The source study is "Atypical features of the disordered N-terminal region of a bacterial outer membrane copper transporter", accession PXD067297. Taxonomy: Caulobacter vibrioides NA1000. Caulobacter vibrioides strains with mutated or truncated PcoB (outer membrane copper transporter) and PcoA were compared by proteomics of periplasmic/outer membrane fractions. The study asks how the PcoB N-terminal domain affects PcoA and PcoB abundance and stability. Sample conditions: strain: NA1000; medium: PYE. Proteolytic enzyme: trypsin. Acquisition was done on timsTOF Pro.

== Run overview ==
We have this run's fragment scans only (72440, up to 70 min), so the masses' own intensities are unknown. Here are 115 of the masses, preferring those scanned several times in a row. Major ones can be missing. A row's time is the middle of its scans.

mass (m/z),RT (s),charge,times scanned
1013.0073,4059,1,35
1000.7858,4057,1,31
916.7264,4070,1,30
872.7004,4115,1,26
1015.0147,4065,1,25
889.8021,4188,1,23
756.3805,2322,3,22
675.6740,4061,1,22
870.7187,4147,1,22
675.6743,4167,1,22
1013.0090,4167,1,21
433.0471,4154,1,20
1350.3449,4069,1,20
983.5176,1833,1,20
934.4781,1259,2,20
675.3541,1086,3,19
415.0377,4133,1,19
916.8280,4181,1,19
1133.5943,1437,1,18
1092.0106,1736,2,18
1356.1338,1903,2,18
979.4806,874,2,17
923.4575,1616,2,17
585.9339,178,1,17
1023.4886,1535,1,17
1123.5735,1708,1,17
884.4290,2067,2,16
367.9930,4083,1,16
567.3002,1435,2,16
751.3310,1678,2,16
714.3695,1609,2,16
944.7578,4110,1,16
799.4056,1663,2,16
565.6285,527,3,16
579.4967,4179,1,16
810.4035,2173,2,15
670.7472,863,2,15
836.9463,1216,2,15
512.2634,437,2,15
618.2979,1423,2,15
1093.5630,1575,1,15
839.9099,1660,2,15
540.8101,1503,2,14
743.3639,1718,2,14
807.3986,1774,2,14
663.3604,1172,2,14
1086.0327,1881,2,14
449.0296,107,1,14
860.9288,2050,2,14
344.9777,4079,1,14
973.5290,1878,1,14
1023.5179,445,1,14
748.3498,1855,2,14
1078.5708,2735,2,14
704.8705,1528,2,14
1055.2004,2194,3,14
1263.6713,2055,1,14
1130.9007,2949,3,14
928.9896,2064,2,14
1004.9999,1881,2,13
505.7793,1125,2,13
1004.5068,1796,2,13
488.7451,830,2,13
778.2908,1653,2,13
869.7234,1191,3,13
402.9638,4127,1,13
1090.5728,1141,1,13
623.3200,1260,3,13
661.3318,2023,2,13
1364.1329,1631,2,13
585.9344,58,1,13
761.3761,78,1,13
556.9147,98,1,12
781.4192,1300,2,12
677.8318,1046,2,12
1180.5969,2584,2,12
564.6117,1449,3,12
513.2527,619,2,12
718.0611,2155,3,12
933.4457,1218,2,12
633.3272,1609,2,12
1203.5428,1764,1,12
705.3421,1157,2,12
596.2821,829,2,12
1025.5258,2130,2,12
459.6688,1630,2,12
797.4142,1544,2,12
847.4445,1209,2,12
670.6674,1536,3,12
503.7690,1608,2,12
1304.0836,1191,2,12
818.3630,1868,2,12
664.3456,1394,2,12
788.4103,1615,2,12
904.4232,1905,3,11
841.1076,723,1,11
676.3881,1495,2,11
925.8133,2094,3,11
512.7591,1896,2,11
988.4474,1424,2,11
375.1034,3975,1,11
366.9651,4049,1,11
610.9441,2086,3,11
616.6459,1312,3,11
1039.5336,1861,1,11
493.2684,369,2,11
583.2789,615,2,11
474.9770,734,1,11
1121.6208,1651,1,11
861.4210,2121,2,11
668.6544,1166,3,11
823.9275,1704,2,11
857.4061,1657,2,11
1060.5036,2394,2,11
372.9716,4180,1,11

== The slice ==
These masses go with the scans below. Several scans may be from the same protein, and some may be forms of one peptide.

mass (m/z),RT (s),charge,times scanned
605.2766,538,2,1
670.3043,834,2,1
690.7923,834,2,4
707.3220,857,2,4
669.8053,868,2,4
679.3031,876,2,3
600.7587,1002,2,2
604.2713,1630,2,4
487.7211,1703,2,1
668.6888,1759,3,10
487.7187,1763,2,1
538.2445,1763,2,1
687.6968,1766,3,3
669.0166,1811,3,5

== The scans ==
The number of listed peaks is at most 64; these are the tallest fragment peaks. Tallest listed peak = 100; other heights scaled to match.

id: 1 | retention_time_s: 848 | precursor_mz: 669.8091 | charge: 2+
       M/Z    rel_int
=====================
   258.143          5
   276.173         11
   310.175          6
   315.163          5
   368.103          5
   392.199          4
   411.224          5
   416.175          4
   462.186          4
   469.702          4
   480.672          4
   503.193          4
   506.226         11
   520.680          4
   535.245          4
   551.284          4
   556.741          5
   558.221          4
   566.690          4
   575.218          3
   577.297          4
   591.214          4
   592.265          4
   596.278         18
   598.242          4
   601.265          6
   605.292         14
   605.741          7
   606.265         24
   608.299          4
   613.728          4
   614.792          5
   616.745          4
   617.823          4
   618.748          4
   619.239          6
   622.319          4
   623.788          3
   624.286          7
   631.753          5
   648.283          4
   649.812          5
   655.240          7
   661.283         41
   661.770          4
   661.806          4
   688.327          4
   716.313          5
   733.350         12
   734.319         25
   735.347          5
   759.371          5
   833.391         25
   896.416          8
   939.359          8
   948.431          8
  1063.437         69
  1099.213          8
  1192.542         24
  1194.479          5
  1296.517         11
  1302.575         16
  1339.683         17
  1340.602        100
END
Interpretation: FKDDVQYGD(-18.01)NR
Estimated confidence: strong, 85%
Labelled peaks: 276.173 = b2, 506.226 = b4, 577.297 = a5, 596.278 = y10²⁺, 605.292 = b5, 606.265 = y5, 661.283 = parent-NH3²⁺, 716.313 = b6-NH3, 733.350 = b6, 734.319 = y6, 833.391 = y7, 896.416 = b7, 948.431 = y8, 1063.437 = y9

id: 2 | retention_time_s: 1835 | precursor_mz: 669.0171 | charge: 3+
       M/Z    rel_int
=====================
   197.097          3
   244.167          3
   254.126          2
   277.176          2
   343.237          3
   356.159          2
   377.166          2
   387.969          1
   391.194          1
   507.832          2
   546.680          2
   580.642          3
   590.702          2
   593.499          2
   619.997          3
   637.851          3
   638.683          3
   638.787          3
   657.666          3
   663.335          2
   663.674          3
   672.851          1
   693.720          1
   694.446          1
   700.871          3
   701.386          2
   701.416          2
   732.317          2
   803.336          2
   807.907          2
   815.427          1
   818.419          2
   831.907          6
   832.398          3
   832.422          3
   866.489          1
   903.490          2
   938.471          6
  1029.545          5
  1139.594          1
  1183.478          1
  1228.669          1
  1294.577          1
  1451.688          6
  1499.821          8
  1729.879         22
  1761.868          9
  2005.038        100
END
Interpretation: FKDDVQ(+0.98)YGDNRLPIVPK
Estimated confidence: very weak, 35%
Alternatives: FKDDVQYGDN(+0.98)RLPIVPK [very weak, 30%]
Labelled peaks for the first candidate: 244.167 = y2, 343.237 = y3, 391.194 = b3, 619.997 = y16³⁺, 663.335 = parent-NH3³⁺, 663.674 = parent-NH3³⁺ isotope, 700.871 = y12²⁺, 831.907 = b14²⁺, 1183.478 = b10, 1499.821 = y13, 1729.879 = y15, 1761.868 = b15, 2005.038 = parent

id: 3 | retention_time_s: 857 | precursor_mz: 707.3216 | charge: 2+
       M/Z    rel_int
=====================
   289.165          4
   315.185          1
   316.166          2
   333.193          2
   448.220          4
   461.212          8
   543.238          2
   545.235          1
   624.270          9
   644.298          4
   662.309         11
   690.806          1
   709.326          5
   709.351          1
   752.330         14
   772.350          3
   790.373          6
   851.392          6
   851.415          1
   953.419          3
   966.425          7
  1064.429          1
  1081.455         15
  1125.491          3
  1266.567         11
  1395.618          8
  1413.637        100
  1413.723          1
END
Interpretation: FK(+57.02)DDVQYGDNR
Estimated confidence: strong, 90%
Labelled peaks: 289.165 = y2, 315.185 = b2-H2O, 316.166 = b2-NH3, 333.193 = b2, 448.220 = b3, 461.212 = y4, 545.235 = b4-H2O, 624.270 = y5, 644.298 = b5-H2O, 662.309 = b5, 752.330 = y6, 772.350 = b6-H2O, 790.373 = b6, 851.392 = y7, 953.419 = b7, 966.425 = y8, 1064.429 = y9-NH3, 1081.455 = y9, 1125.491 = b9, 1266.567 = y10, 1413.637 = parent

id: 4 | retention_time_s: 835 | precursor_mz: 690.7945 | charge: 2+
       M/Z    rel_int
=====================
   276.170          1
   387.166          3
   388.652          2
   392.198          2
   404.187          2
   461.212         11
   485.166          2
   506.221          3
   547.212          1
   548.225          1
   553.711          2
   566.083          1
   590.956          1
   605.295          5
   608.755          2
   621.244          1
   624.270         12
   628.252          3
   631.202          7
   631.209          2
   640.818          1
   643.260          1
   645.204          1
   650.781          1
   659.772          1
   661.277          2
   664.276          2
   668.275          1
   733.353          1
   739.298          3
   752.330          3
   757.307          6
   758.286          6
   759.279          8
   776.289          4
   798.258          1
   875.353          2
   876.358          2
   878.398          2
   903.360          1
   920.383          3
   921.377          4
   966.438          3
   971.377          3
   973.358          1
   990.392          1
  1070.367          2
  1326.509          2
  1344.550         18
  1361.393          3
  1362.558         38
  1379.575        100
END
Interpretation: unassigned

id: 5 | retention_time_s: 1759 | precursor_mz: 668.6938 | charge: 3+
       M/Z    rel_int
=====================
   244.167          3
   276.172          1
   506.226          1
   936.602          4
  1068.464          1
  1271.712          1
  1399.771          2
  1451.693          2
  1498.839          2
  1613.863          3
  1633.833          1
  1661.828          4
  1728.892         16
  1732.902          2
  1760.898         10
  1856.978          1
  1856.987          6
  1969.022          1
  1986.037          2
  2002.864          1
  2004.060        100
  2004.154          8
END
Compared with scan 1, this peptide measures about 665.46 Da heavier. Recurring here: that scan's b2 and b4. Moved by the same mass: scan 1's y5 to 1271.712 (y11 here), y6 to 1399.771 (y12 here), y7 to 1498.839 (y13 here), y8 to 1613.863 (y14 here), y9 to 1728.892 (y15 here).
Interpretation: FKDDVQYGDNRLPIVPK
Estimated confidence: strong, 90%
Labelled peaks: 244.167 = y2, 276.172 = b2, 506.226 = b4, 936.602 = y8, 1068.464 = b9, 1271.712 = y11, 1399.771 = y12, 1451.693 = b12, 1498.839 = y13, 1613.863 = y14, 1633.833 = a14, 1661.828 = b14, 1728.892 = y15, 1732.902 = a15, 1760.898 = b15, 1856.987 = y16, 2004.060 = parent

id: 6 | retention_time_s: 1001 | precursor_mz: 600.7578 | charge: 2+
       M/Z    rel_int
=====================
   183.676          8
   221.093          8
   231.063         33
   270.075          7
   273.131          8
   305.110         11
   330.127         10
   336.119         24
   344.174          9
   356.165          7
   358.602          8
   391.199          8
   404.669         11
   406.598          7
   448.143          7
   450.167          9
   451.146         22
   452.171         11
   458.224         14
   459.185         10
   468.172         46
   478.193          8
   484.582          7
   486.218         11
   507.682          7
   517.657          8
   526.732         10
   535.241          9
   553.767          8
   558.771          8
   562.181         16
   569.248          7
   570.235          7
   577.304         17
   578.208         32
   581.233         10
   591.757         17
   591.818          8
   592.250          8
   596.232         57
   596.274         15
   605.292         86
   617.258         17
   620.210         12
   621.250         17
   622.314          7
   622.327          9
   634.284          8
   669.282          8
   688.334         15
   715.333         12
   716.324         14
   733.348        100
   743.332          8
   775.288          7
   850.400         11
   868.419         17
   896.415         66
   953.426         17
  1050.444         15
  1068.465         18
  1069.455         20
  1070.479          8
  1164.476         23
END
Relative to scan 1, this peptide measures about 138.10 Da lighter. Recurring here: that scan's b5, b6 and b7. Moved by the same mass: that scan's y5 to 468.172 (y4 here), y6 to 596.232 (y5 here).
Interpretation: FKDDVQYGDN
Estimated confidence: very strong, 99%
Labelled peaks: 221.093 = internal YG, 231.063 = y2-NH3, 305.110 = y3, 330.127 = internal DDV, 336.119 = internal YGD, 391.199 = b3, 450.167 = y4-H2O, 451.146 = y4-NH3, 458.224 = internal KDDV, 468.172 = y4, 591.757 = parent-H2O²⁺, 592.250 = parent-NH3²⁺, 596.232 = y5, 605.292 = b5, 715.333 = b6-H2O, 716.324 = b6-NH3, 733.348 = b6, 868.419 = a7, 896.415 = b7, 953.426 = b8, 1050.444 = b9-H2O, 1068.465 = b9

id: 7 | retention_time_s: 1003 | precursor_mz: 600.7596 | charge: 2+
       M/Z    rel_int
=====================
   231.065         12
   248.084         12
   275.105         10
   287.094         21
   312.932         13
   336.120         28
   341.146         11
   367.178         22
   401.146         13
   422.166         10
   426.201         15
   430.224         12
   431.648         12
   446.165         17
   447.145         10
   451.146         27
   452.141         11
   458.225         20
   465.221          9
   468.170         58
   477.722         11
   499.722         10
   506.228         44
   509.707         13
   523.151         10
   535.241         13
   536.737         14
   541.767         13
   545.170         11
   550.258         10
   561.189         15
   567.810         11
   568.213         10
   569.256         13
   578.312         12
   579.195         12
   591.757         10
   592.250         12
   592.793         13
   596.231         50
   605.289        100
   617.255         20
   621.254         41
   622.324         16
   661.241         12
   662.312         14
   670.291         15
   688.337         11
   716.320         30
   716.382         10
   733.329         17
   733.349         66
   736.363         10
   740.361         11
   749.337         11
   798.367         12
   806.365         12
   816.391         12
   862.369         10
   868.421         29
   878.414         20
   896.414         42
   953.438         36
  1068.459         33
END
The same precursor as scan 6 and at about the same time. The peaks in common include that scan's b5, b6, b7, b8, b9, y4 and y5.
Interpretation: FKDDVQYGDN
Estimated confidence: very strong, 99%
Labelled peaks: 231.065 = y2-NH3, 248.084 = y2, 287.094 = y3-H2O, 336.120 = internal YGD, 367.178 = b6²⁺, 451.146 = y4-NH3, 458.225 = internal KDDV, 468.170 = y4, 506.228 = b4, 579.195 = y5-NH3, 591.757 = parent-H2O²⁺, 592.250 = parent-NH3²⁺, 596.231 = y5, 605.289 = b5, 716.320 = b6-NH3, 733.349 = b6, 868.421 = a7, 878.414 = b7-H2O, 896.414 = b7, 953.438 = b8, 1068.459 = b9

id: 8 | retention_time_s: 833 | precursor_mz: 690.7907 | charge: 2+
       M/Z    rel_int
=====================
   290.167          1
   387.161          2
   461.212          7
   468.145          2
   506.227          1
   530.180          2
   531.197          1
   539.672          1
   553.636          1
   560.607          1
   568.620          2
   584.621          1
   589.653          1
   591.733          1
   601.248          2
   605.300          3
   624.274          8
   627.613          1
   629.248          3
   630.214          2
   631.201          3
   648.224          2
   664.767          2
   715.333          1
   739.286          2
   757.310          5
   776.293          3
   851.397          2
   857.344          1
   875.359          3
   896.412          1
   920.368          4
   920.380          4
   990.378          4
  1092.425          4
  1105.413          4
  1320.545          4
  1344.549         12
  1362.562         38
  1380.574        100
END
Against scan 3, this peptide measures about 33.06 Da lighter. The peaks in common include that scan's y4, y5 and y7. Shifted by that mass: that scan's b5 to 629.248, b6 to 757.310, b7 to 920.368, b9 to 1092.425.
Interpretation: FKDDVQYGDNR + an aluminium ion in place of three protons (+23.958 Da) (site open)
Estimated confidence: strong, 90%
Labelled peaks: 387.161 = y3-NH3, 461.212 = y4, 530.180 = b4, 624.274 = y5, 629.248 = b5, 739.286 = b6-H2O, 757.310 = b6, 851.397 = y7, 920.368 = b7, 990.378 = y8, 1092.425 = b9, 1105.413 = y9, 1380.574 = parent

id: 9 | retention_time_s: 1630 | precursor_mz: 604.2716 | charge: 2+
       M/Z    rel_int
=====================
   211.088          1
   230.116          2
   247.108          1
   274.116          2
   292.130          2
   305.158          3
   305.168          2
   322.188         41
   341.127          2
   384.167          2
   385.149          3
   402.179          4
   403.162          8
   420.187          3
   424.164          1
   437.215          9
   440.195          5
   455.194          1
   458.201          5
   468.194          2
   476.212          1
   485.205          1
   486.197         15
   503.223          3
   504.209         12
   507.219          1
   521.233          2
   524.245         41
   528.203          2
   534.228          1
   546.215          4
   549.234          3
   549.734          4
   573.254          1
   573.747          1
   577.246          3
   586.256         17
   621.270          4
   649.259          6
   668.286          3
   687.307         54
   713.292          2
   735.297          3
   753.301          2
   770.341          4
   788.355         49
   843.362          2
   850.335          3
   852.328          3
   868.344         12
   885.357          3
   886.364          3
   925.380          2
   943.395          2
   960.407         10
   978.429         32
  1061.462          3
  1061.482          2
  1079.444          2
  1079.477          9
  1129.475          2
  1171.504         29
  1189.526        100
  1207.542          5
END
Interpretation: QTW(+3.99)TYSDFR
Estimated confidence: strong, 90%
Labelled peaks: 230.116 = b2, 274.116 = internal TW(+3.99)-H2O, 292.130 = internal TW(+3.99), 305.158 = y2-NH3, 322.188 = y2, 402.179 = b3-H2O, 403.162 = b3-NH3, 420.187 = b3, 437.215 = y3, 455.194 = internal W(+3.99)TY, 503.223 = b4-H2O, 504.209 = b4-NH3, 507.219 = y4-NH3, 521.233 = b4, 524.245 = y4, 687.307 = y5, 770.341 = y6-H2O, 788.355 = y6, 868.344 = b7-H2O, 886.364 = b7, 978.429 = y7, 1061.462 = y8-H2O, 1079.477 = y8, 1207.542 = parent

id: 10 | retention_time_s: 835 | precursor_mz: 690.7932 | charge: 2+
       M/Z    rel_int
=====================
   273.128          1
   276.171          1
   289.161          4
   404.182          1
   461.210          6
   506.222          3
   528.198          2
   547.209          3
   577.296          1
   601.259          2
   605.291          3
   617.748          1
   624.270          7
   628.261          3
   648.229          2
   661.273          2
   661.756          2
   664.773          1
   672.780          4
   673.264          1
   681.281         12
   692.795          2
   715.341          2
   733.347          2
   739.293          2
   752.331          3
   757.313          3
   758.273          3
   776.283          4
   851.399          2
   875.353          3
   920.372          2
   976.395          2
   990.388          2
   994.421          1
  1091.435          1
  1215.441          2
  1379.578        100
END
Interpretation: none found

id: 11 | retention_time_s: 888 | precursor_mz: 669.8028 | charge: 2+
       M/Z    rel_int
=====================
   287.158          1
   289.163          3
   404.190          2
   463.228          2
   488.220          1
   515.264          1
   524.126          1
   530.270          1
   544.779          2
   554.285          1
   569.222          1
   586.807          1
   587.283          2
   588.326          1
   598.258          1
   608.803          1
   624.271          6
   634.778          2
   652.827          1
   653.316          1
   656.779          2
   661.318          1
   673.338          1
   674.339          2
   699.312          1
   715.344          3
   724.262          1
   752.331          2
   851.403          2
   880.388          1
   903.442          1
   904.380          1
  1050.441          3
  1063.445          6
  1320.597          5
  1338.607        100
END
Interpretation: FKD(-18.01)DVQYGDNR
Estimated confidence: weak, 45%
Alternatives: FKDD(-18.01)VQYGDNR [weak, 45%]
Labelled peaks for the first candidate: 289.163 = y2, 404.190 = y3, 488.220 = b4, 587.283 = b5, 624.271 = y5, 715.344 = b6, 752.331 = y6, 851.403 = y7, 1050.441 = b9, 1063.445 = y9, 1338.607 = parent

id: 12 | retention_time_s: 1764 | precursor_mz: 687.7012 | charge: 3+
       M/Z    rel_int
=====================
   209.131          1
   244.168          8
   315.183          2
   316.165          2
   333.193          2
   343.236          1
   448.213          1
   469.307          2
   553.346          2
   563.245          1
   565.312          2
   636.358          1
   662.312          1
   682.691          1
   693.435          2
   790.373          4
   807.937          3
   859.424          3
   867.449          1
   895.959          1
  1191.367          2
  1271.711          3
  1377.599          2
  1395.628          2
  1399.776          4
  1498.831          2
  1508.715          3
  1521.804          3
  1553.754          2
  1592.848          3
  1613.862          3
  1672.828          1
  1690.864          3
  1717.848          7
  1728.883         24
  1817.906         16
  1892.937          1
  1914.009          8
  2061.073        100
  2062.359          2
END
Against scan 5, this peptide measures about 57.02 Da heavier. Recurring here: scan 5's y2, y11, y12, y13, y14 and y15. Shifted by that mass: scan 5's b2 to 333.193, b4 to 563.245, b12 to 1508.715, b15 to 1817.906, y16 to 1914.009.
Interpretation: FK(+57.02)DDVQYGDNRLPIVPK
Estimated confidence: strong, 90%
Labelled peaks: 244.168 = y2, 315.183 = b2-H2O, 316.165 = b2-NH3, 333.193 = b2, 343.236 = y3, 448.213 = b3, 563.245 = b4, 636.358 = y11²⁺, 662.312 = b5, 790.373 = b6, 1271.711 = y11, 1377.599 = b11-H2O, 1395.628 = b11, 1399.776 = y12, 1498.831 = y13, 1508.715 = b12, 1613.862 = y14, 1728.883 = y15, 1817.906 = b15, 1914.009 = y16, 2061.073 = parent

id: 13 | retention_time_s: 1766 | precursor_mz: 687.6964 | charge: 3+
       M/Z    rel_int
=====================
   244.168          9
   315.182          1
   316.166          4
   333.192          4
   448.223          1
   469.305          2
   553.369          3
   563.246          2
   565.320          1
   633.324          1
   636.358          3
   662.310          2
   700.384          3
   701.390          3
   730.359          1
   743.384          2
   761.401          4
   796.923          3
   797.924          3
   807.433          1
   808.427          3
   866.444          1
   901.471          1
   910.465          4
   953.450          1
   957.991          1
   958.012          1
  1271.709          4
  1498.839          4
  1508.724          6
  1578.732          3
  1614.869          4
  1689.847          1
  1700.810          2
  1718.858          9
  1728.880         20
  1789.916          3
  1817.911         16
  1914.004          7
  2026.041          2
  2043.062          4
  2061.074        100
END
Same precursor as scan 12 and at about the same time. Recurring here: scan 12's b12, b15, y2, y11, y11²⁺, y13, y15 and y16.
Interpretation: FK(+57.02)DDVQYGDNRLPIVPK
Estimated confidence: strong, 90%
Labelled peaks: 244.168 = y2, 315.182 = b2-H2O, 316.166 = b2-NH3, 333.192 = b2, 448.223 = b3, 553.369 = y5, 563.246 = b4, 636.358 = y11²⁺, 662.310 = b5, 700.384 = y12²⁺, 807.433 = y14²⁺, 953.450 = b7, 957.991 = b16²⁺, 1271.709 = y11, 1498.839 = y13, 1508.724 = b12, 1700.810 = b14-H2O, 1718.858 = b14, 1728.880 = y15, 1789.916 = a15, 1817.911 = b15, 1914.004 = y16, 2061.074 = parent

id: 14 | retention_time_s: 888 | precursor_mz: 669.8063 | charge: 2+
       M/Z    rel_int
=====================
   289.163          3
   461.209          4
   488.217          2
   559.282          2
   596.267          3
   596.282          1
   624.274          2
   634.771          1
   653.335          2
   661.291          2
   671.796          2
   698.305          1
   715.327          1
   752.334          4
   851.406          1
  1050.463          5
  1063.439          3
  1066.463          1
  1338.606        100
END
Interpretation: FKD(-18.01)DVQYGDNR
Estimated confidence: weak, 45%
Alternatives: FKDD(-18.01)VQYGDNR [weak, 45%]
Labelled peaks for the first candidate: 289.163 = y2, 461.209 = y4, 488.217 = b4, 596.267 = y10²⁺, 624.274 = y5, 661.291 = parent-NH3²⁺, 698.305 = b6-NH3, 715.327 = b6, 752.334 = y6, 851.406 = y7, 1050.463 = b9, 1063.439 = y9, 1338.606 = parent

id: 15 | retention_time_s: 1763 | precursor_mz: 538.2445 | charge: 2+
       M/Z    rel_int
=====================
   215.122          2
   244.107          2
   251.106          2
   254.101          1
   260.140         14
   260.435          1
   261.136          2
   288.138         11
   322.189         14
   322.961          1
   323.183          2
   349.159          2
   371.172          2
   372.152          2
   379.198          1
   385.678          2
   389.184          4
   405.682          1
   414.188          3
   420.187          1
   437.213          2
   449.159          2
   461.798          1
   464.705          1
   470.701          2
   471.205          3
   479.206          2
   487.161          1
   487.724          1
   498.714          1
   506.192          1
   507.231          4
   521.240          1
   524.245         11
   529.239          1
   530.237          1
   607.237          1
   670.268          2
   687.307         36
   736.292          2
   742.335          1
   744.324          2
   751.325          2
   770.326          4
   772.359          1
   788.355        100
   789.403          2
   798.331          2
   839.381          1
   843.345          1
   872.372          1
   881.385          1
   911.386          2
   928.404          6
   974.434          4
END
Compared with scan 9, this peptide measures about 132.05 Da lighter. Shared peaks include that scan's y2, y3, y4, y5 and y6. Moved by the same mass: that scan's b3 to 288.138 (b2 here), b4 to 389.184 (b3 here).
Interpretation: TWTYSDFR
Estimated confidence: very strong, 99%
Labelled peaks: 260.140 = a2, 288.138 = b2, 322.189 = y2, 371.172 = b3-H2O, 385.678 = y6-H2O²⁺, 389.184 = b3, 420.187 = y3-NH3, 437.213 = y3, 479.206 = y7-NH3²⁺, 487.724 = y7²⁺, 524.245 = y4, 529.239 = parent-H2O²⁺, 687.307 = y5, 736.292 = b6-H2O, 788.355 = y6, 974.434 = y7

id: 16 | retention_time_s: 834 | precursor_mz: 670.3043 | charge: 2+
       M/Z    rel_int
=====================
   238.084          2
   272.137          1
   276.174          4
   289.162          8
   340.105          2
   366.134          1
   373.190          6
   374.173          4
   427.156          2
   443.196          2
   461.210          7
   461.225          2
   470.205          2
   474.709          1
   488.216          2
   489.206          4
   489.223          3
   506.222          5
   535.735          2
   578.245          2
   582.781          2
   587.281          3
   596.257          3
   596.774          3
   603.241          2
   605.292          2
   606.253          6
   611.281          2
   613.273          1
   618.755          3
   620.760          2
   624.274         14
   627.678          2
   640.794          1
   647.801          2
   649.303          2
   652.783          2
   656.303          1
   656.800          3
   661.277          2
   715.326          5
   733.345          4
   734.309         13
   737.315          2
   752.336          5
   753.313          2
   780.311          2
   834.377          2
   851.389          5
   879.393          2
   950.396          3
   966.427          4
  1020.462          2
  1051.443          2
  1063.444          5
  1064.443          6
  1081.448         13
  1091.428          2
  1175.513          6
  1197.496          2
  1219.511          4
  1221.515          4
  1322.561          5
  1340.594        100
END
Interpretation: FKDDVQ(-17.03)YGDNR
Estimated confidence: very weak, 35%
Labelled peaks: 272.137 = y2-NH3, 276.174 = b2, 289.162 = y2, 373.190 = b3-H2O, 374.173 = b3-NH3, 443.196 = y4-H2O, 461.210 = y4, 488.216 = b4-H2O, 489.206 = b4-NH3, 506.222 = b4, 587.281 = b5-H2O, 596.774 = y10²⁺, 605.292 = b5, 606.253 = y5-H2O, 624.274 = y5, 834.377 = y7, 879.393 = b7, 1051.443 = b9, 1064.443 = y9, 1175.513 = y10-NH3

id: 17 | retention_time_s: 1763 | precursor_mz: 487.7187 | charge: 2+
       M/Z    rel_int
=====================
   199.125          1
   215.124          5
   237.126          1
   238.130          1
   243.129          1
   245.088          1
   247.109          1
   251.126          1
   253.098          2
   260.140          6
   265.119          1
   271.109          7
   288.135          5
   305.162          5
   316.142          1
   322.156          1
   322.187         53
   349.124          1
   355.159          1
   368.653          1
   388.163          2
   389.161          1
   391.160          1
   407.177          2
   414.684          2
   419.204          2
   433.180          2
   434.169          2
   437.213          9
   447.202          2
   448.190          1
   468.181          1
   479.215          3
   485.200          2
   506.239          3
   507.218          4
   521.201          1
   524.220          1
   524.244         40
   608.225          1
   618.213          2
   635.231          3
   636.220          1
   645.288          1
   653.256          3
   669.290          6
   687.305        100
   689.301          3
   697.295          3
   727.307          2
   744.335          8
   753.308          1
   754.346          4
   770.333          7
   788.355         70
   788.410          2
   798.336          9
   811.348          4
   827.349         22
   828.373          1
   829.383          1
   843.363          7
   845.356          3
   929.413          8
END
Relative to scan 15, this peptide measures about 101.05 Da lighter. The peaks in common include that scan's y2, y3, y4, y5 and y6. Moved by the same mass: scan 15's b3 to 288.135 (b2 here).
Interpretation: WTYSDFR
Estimated confidence: very strong, 99%
Labelled peaks: 247.109 = internal TY-H2O, 260.140 = a2, 265.119 = internal TY, 288.135 = b2, 305.162 = y2-NH3, 322.187 = y2, 419.204 = y3-H2O, 433.180 = b3-H2O, 437.213 = y3, 506.239 = y4-H2O, 507.218 = y4-NH3, 524.244 = y4, 653.256 = b5, 669.290 = y5-H2O, 687.305 = y5, 788.355 = y6

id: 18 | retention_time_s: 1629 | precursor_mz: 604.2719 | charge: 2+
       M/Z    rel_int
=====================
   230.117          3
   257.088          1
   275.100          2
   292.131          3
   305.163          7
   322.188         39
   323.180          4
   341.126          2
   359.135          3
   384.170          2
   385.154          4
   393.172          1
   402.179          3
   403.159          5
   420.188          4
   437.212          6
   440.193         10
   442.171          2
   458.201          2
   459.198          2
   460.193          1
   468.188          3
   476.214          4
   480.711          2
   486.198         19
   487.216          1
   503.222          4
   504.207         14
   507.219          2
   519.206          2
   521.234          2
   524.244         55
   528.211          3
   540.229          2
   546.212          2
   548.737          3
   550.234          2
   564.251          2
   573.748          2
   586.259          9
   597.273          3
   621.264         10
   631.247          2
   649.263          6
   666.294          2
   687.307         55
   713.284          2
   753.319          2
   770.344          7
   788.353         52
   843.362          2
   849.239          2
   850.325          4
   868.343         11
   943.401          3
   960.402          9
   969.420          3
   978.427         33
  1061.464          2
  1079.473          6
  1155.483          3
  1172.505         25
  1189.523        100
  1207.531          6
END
Same precursor as scan 9 and at about the same time. The peaks in common include scan 9's b4, y2, y3, y4, y5, y6, y7 and y8.
Interpretation: QTW(+3.99)TYSDFR
Estimated confidence: strong, 90%
Labelled peaks: 305.163 = y2-NH3, 322.188 = y2, 393.172 = internal TW(+3.99)T, 402.179 = b3-H2O, 403.159 = b3-NH3, 420.188 = b3, 437.212 = y3, 480.711 = y7-H2O²⁺, 503.222 = b4-H2O, 504.207 = b4-NH3, 507.219 = y4-NH3, 521.234 = b4, 524.244 = y4, 666.294 = b5-H2O, 687.307 = y5, 753.319 = b6-H2O, 770.344 = y6-H2O, 788.353 = y6, 868.343 = b7-H2O, 978.427 = y7, 1061.464 = y8-H2O, 1079.473 = y8, 1207.531 = parent

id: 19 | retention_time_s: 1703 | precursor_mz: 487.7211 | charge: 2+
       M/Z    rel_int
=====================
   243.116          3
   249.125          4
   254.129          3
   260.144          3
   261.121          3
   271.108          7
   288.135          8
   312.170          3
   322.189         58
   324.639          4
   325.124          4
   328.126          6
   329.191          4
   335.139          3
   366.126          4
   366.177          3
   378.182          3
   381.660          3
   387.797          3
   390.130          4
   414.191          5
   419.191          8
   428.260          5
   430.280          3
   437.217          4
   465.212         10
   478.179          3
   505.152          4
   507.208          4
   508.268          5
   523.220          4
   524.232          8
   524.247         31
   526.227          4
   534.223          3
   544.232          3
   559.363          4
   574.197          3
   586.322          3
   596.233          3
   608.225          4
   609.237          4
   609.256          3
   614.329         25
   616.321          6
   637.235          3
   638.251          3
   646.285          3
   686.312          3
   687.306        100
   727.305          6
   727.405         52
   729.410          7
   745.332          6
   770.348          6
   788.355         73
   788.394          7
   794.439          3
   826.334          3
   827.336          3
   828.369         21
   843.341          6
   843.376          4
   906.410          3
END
Same precursor as scan 17. Shared peaks include that scan's b2, y2, y3, y4, y5 and y6.
Interpretation: WTYSDFR
Estimated confidence: very strong, 99%
Labelled peaks: 260.144 = a2, 288.135 = b2, 322.189 = y2, 437.217 = y3, 524.247 = y4, 687.306 = y5, 770.348 = y6-H2O, 788.355 = y6

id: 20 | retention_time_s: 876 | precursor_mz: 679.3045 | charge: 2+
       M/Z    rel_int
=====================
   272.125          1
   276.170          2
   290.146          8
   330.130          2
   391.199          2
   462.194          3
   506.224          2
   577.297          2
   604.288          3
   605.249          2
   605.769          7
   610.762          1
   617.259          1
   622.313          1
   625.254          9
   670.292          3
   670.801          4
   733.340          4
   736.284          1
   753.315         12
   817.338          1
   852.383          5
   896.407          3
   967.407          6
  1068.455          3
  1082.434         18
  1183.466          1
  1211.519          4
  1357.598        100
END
Against scan 1, the neutral mass is about 18.99 Da heavier. Shared peaks include that scan's b2, b4, b6 and b7. Shifted by that mass: that scan's y5 to 625.254, y6 to 753.315, y7 to 852.383, y8 to 967.407, y9 to 1082.434.
Interpretation: FKDDVQYGDN(+0.98)R
Estimated confidence: very strong, 99%
Labelled peaks: 276.170 = b2, 290.146 = y2, 330.130 = internal DDV, 391.199 = b3, 462.194 = y4, 506.224 = b4, 605.769 = y10²⁺, 625.254 = y5, 670.292 = parent-H2O²⁺, 733.340 = b6, 736.284 = y6-NH3, 753.315 = y6, 852.383 = y7, 896.407 = b7, 967.407 = y8, 1068.455 = b9, 1082.434 = y9, 1357.598 = parent

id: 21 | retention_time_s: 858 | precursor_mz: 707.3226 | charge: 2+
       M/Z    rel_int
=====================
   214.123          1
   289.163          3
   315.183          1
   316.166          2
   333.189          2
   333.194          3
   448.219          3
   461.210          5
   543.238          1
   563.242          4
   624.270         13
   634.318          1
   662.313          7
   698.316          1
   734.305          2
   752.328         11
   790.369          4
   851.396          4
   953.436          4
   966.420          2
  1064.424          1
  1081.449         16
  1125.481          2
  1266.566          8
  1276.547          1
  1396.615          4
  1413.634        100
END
The same precursor as scan 3 and at about the same time. The peaks in common include that scan's y2, y4, y5, y6, y7, y8, y9 and y10.
Interpretation: FK(+57.02)DDVQYGDNR
Estimated confidence: strong, 90%
Labelled peaks: 289.163 = y2, 315.183 = b2-H2O, 316.166 = b2-NH3, 333.194 = b2, 448.219 = b3, 461.210 = y4, 563.242 = b4, 624.270 = y5, 634.318 = a5, 662.313 = b5, 698.316 = parent-H2O²⁺, 752.328 = y6, 790.369 = b6, 851.396 = y7, 953.436 = b7, 966.420 = y8, 1064.424 = y9-NH3, 1081.449 = y9, 1125.481 = b9, 1266.566 = y10, 1413.634 = parent

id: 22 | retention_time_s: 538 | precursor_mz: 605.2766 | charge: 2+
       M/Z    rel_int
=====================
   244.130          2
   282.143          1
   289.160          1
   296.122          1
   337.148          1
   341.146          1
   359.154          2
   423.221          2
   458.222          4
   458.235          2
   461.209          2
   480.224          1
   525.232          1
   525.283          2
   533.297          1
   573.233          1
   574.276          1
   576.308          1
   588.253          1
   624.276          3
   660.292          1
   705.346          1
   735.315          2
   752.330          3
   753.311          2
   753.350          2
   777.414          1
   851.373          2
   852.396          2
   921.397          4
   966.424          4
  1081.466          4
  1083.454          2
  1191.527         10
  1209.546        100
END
Relative to scan 3, the neutral mass is about 204.09 Da lighter. Recurring here: scan 3's y2, y4, y5, y6, y8 and y9. Shifted by that mass: scan 3's b3 to 244.130 (b2 here), b5 to 458.222 (b4 here), b9 to 921.397 (b8 here).
Interpretation: KDDVQYGDNR
Estimated confidence: very strong, 99%
Labelled peaks: 244.130 = b2, 289.160 = y2, 341.146 = b3-H2O, 359.154 = b3, 458.222 = b4, 461.209 = y4, 624.276 = y5, 735.315 = y6-NH3, 752.330 = y6, 921.397 = b8, 966.424 = y8, 1081.466 = y9, 1209.546 = parent

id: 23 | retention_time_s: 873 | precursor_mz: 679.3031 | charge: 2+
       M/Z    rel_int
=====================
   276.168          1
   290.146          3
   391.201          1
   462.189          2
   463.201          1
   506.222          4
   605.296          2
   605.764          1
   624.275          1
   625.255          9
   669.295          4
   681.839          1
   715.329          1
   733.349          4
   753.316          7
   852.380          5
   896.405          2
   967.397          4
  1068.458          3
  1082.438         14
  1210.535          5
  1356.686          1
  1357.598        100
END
Same precursor as scan 20 and at about the same time. Recurring here: scan 20's y2, y4, y5, y6, y7, y8, y9 and y10²⁺.
Interpretation: FKDDVQYGDN(+0.98)R
Estimated confidence: very strong, 99%
Labelled peaks: 276.168 = b2, 290.146 = y2, 391.201 = b3, 462.189 = y4, 506.222 = b4, 605.296 = b5, 605.764 = y10²⁺, 625.255 = y5, 715.329 = b6-H2O, 733.349 = b6, 753.316 = y6, 852.380 = y7, 896.405 = b7, 967.397 = y8, 1068.458 = b9, 1082.438 = y9, 1210.535 = y10, 1357.598 = parent

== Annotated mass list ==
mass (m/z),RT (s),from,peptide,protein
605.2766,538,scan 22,KDDVQYGDNR,TonB dependent receptor (A0A0H3CDK2)
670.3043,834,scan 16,FKDDVQ(-17.03)YGDNR (only a guess),"TonB dependent receptor (A0A0H3CDK2), if the peptide is right"
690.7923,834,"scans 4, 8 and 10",FKDDVQYGDNR with an aluminium ion in place of three protons (+23.958 Da); the site is not settled,TonB dependent receptor (A0A0H3CDK2)
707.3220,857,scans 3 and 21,FK(+57.02)DDVQYGDNR,TonB dependent receptor (A0A0H3CDK2)
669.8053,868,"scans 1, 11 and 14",FKDDVQYGD(-18.01)NR,TonB dependent receptor (A0A0H3CDK2)
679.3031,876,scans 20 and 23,FKDDVQYGDN(+0.98)R,TonB dependent receptor (A0A0H3CDK2)
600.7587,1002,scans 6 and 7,FKDDVQYGDN,TonB dependent receptor (A0A0H3CDK2)
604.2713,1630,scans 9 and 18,QTW(+3.99)TYSDFR,TonB dependent receptor (A0A0H3CDK2)
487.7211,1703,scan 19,WTYSDFR,TonB dependent receptor (A0A0H3CDK2)
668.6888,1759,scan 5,FKDDVQYGDNRLPIVPK,TonB dependent receptor (A0A0H3CDK2)
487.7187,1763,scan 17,WTYSDFR,TonB dependent receptor (A0A0H3CDK2)
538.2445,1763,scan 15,TWTYSDFR,TonB dependent receptor (A0A0H3CDK2)
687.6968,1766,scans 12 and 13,FK(+57.02)DDVQYGDNRLPIVPK,TonB dependent receptor (A0A0H3CDK2)
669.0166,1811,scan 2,FKDDVQ(+0.98)YGDNRLPIVPK (only a guess),"TonB dependent receptor (A0A0H3CDK2), if the peptide is right"

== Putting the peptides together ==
- Scans 1, 3, 5, 6, 7, 8, 9, 11, 12, 13, 14, 15, 17, 18, 19, 20, 21, 22 and 23: 7 peptides of TonB dependent receptor (CCNA_03615, A0A0H3CDK2). These scans cover residues 558-583 of its 686 residues. Scans 2 and 16 may belong here too.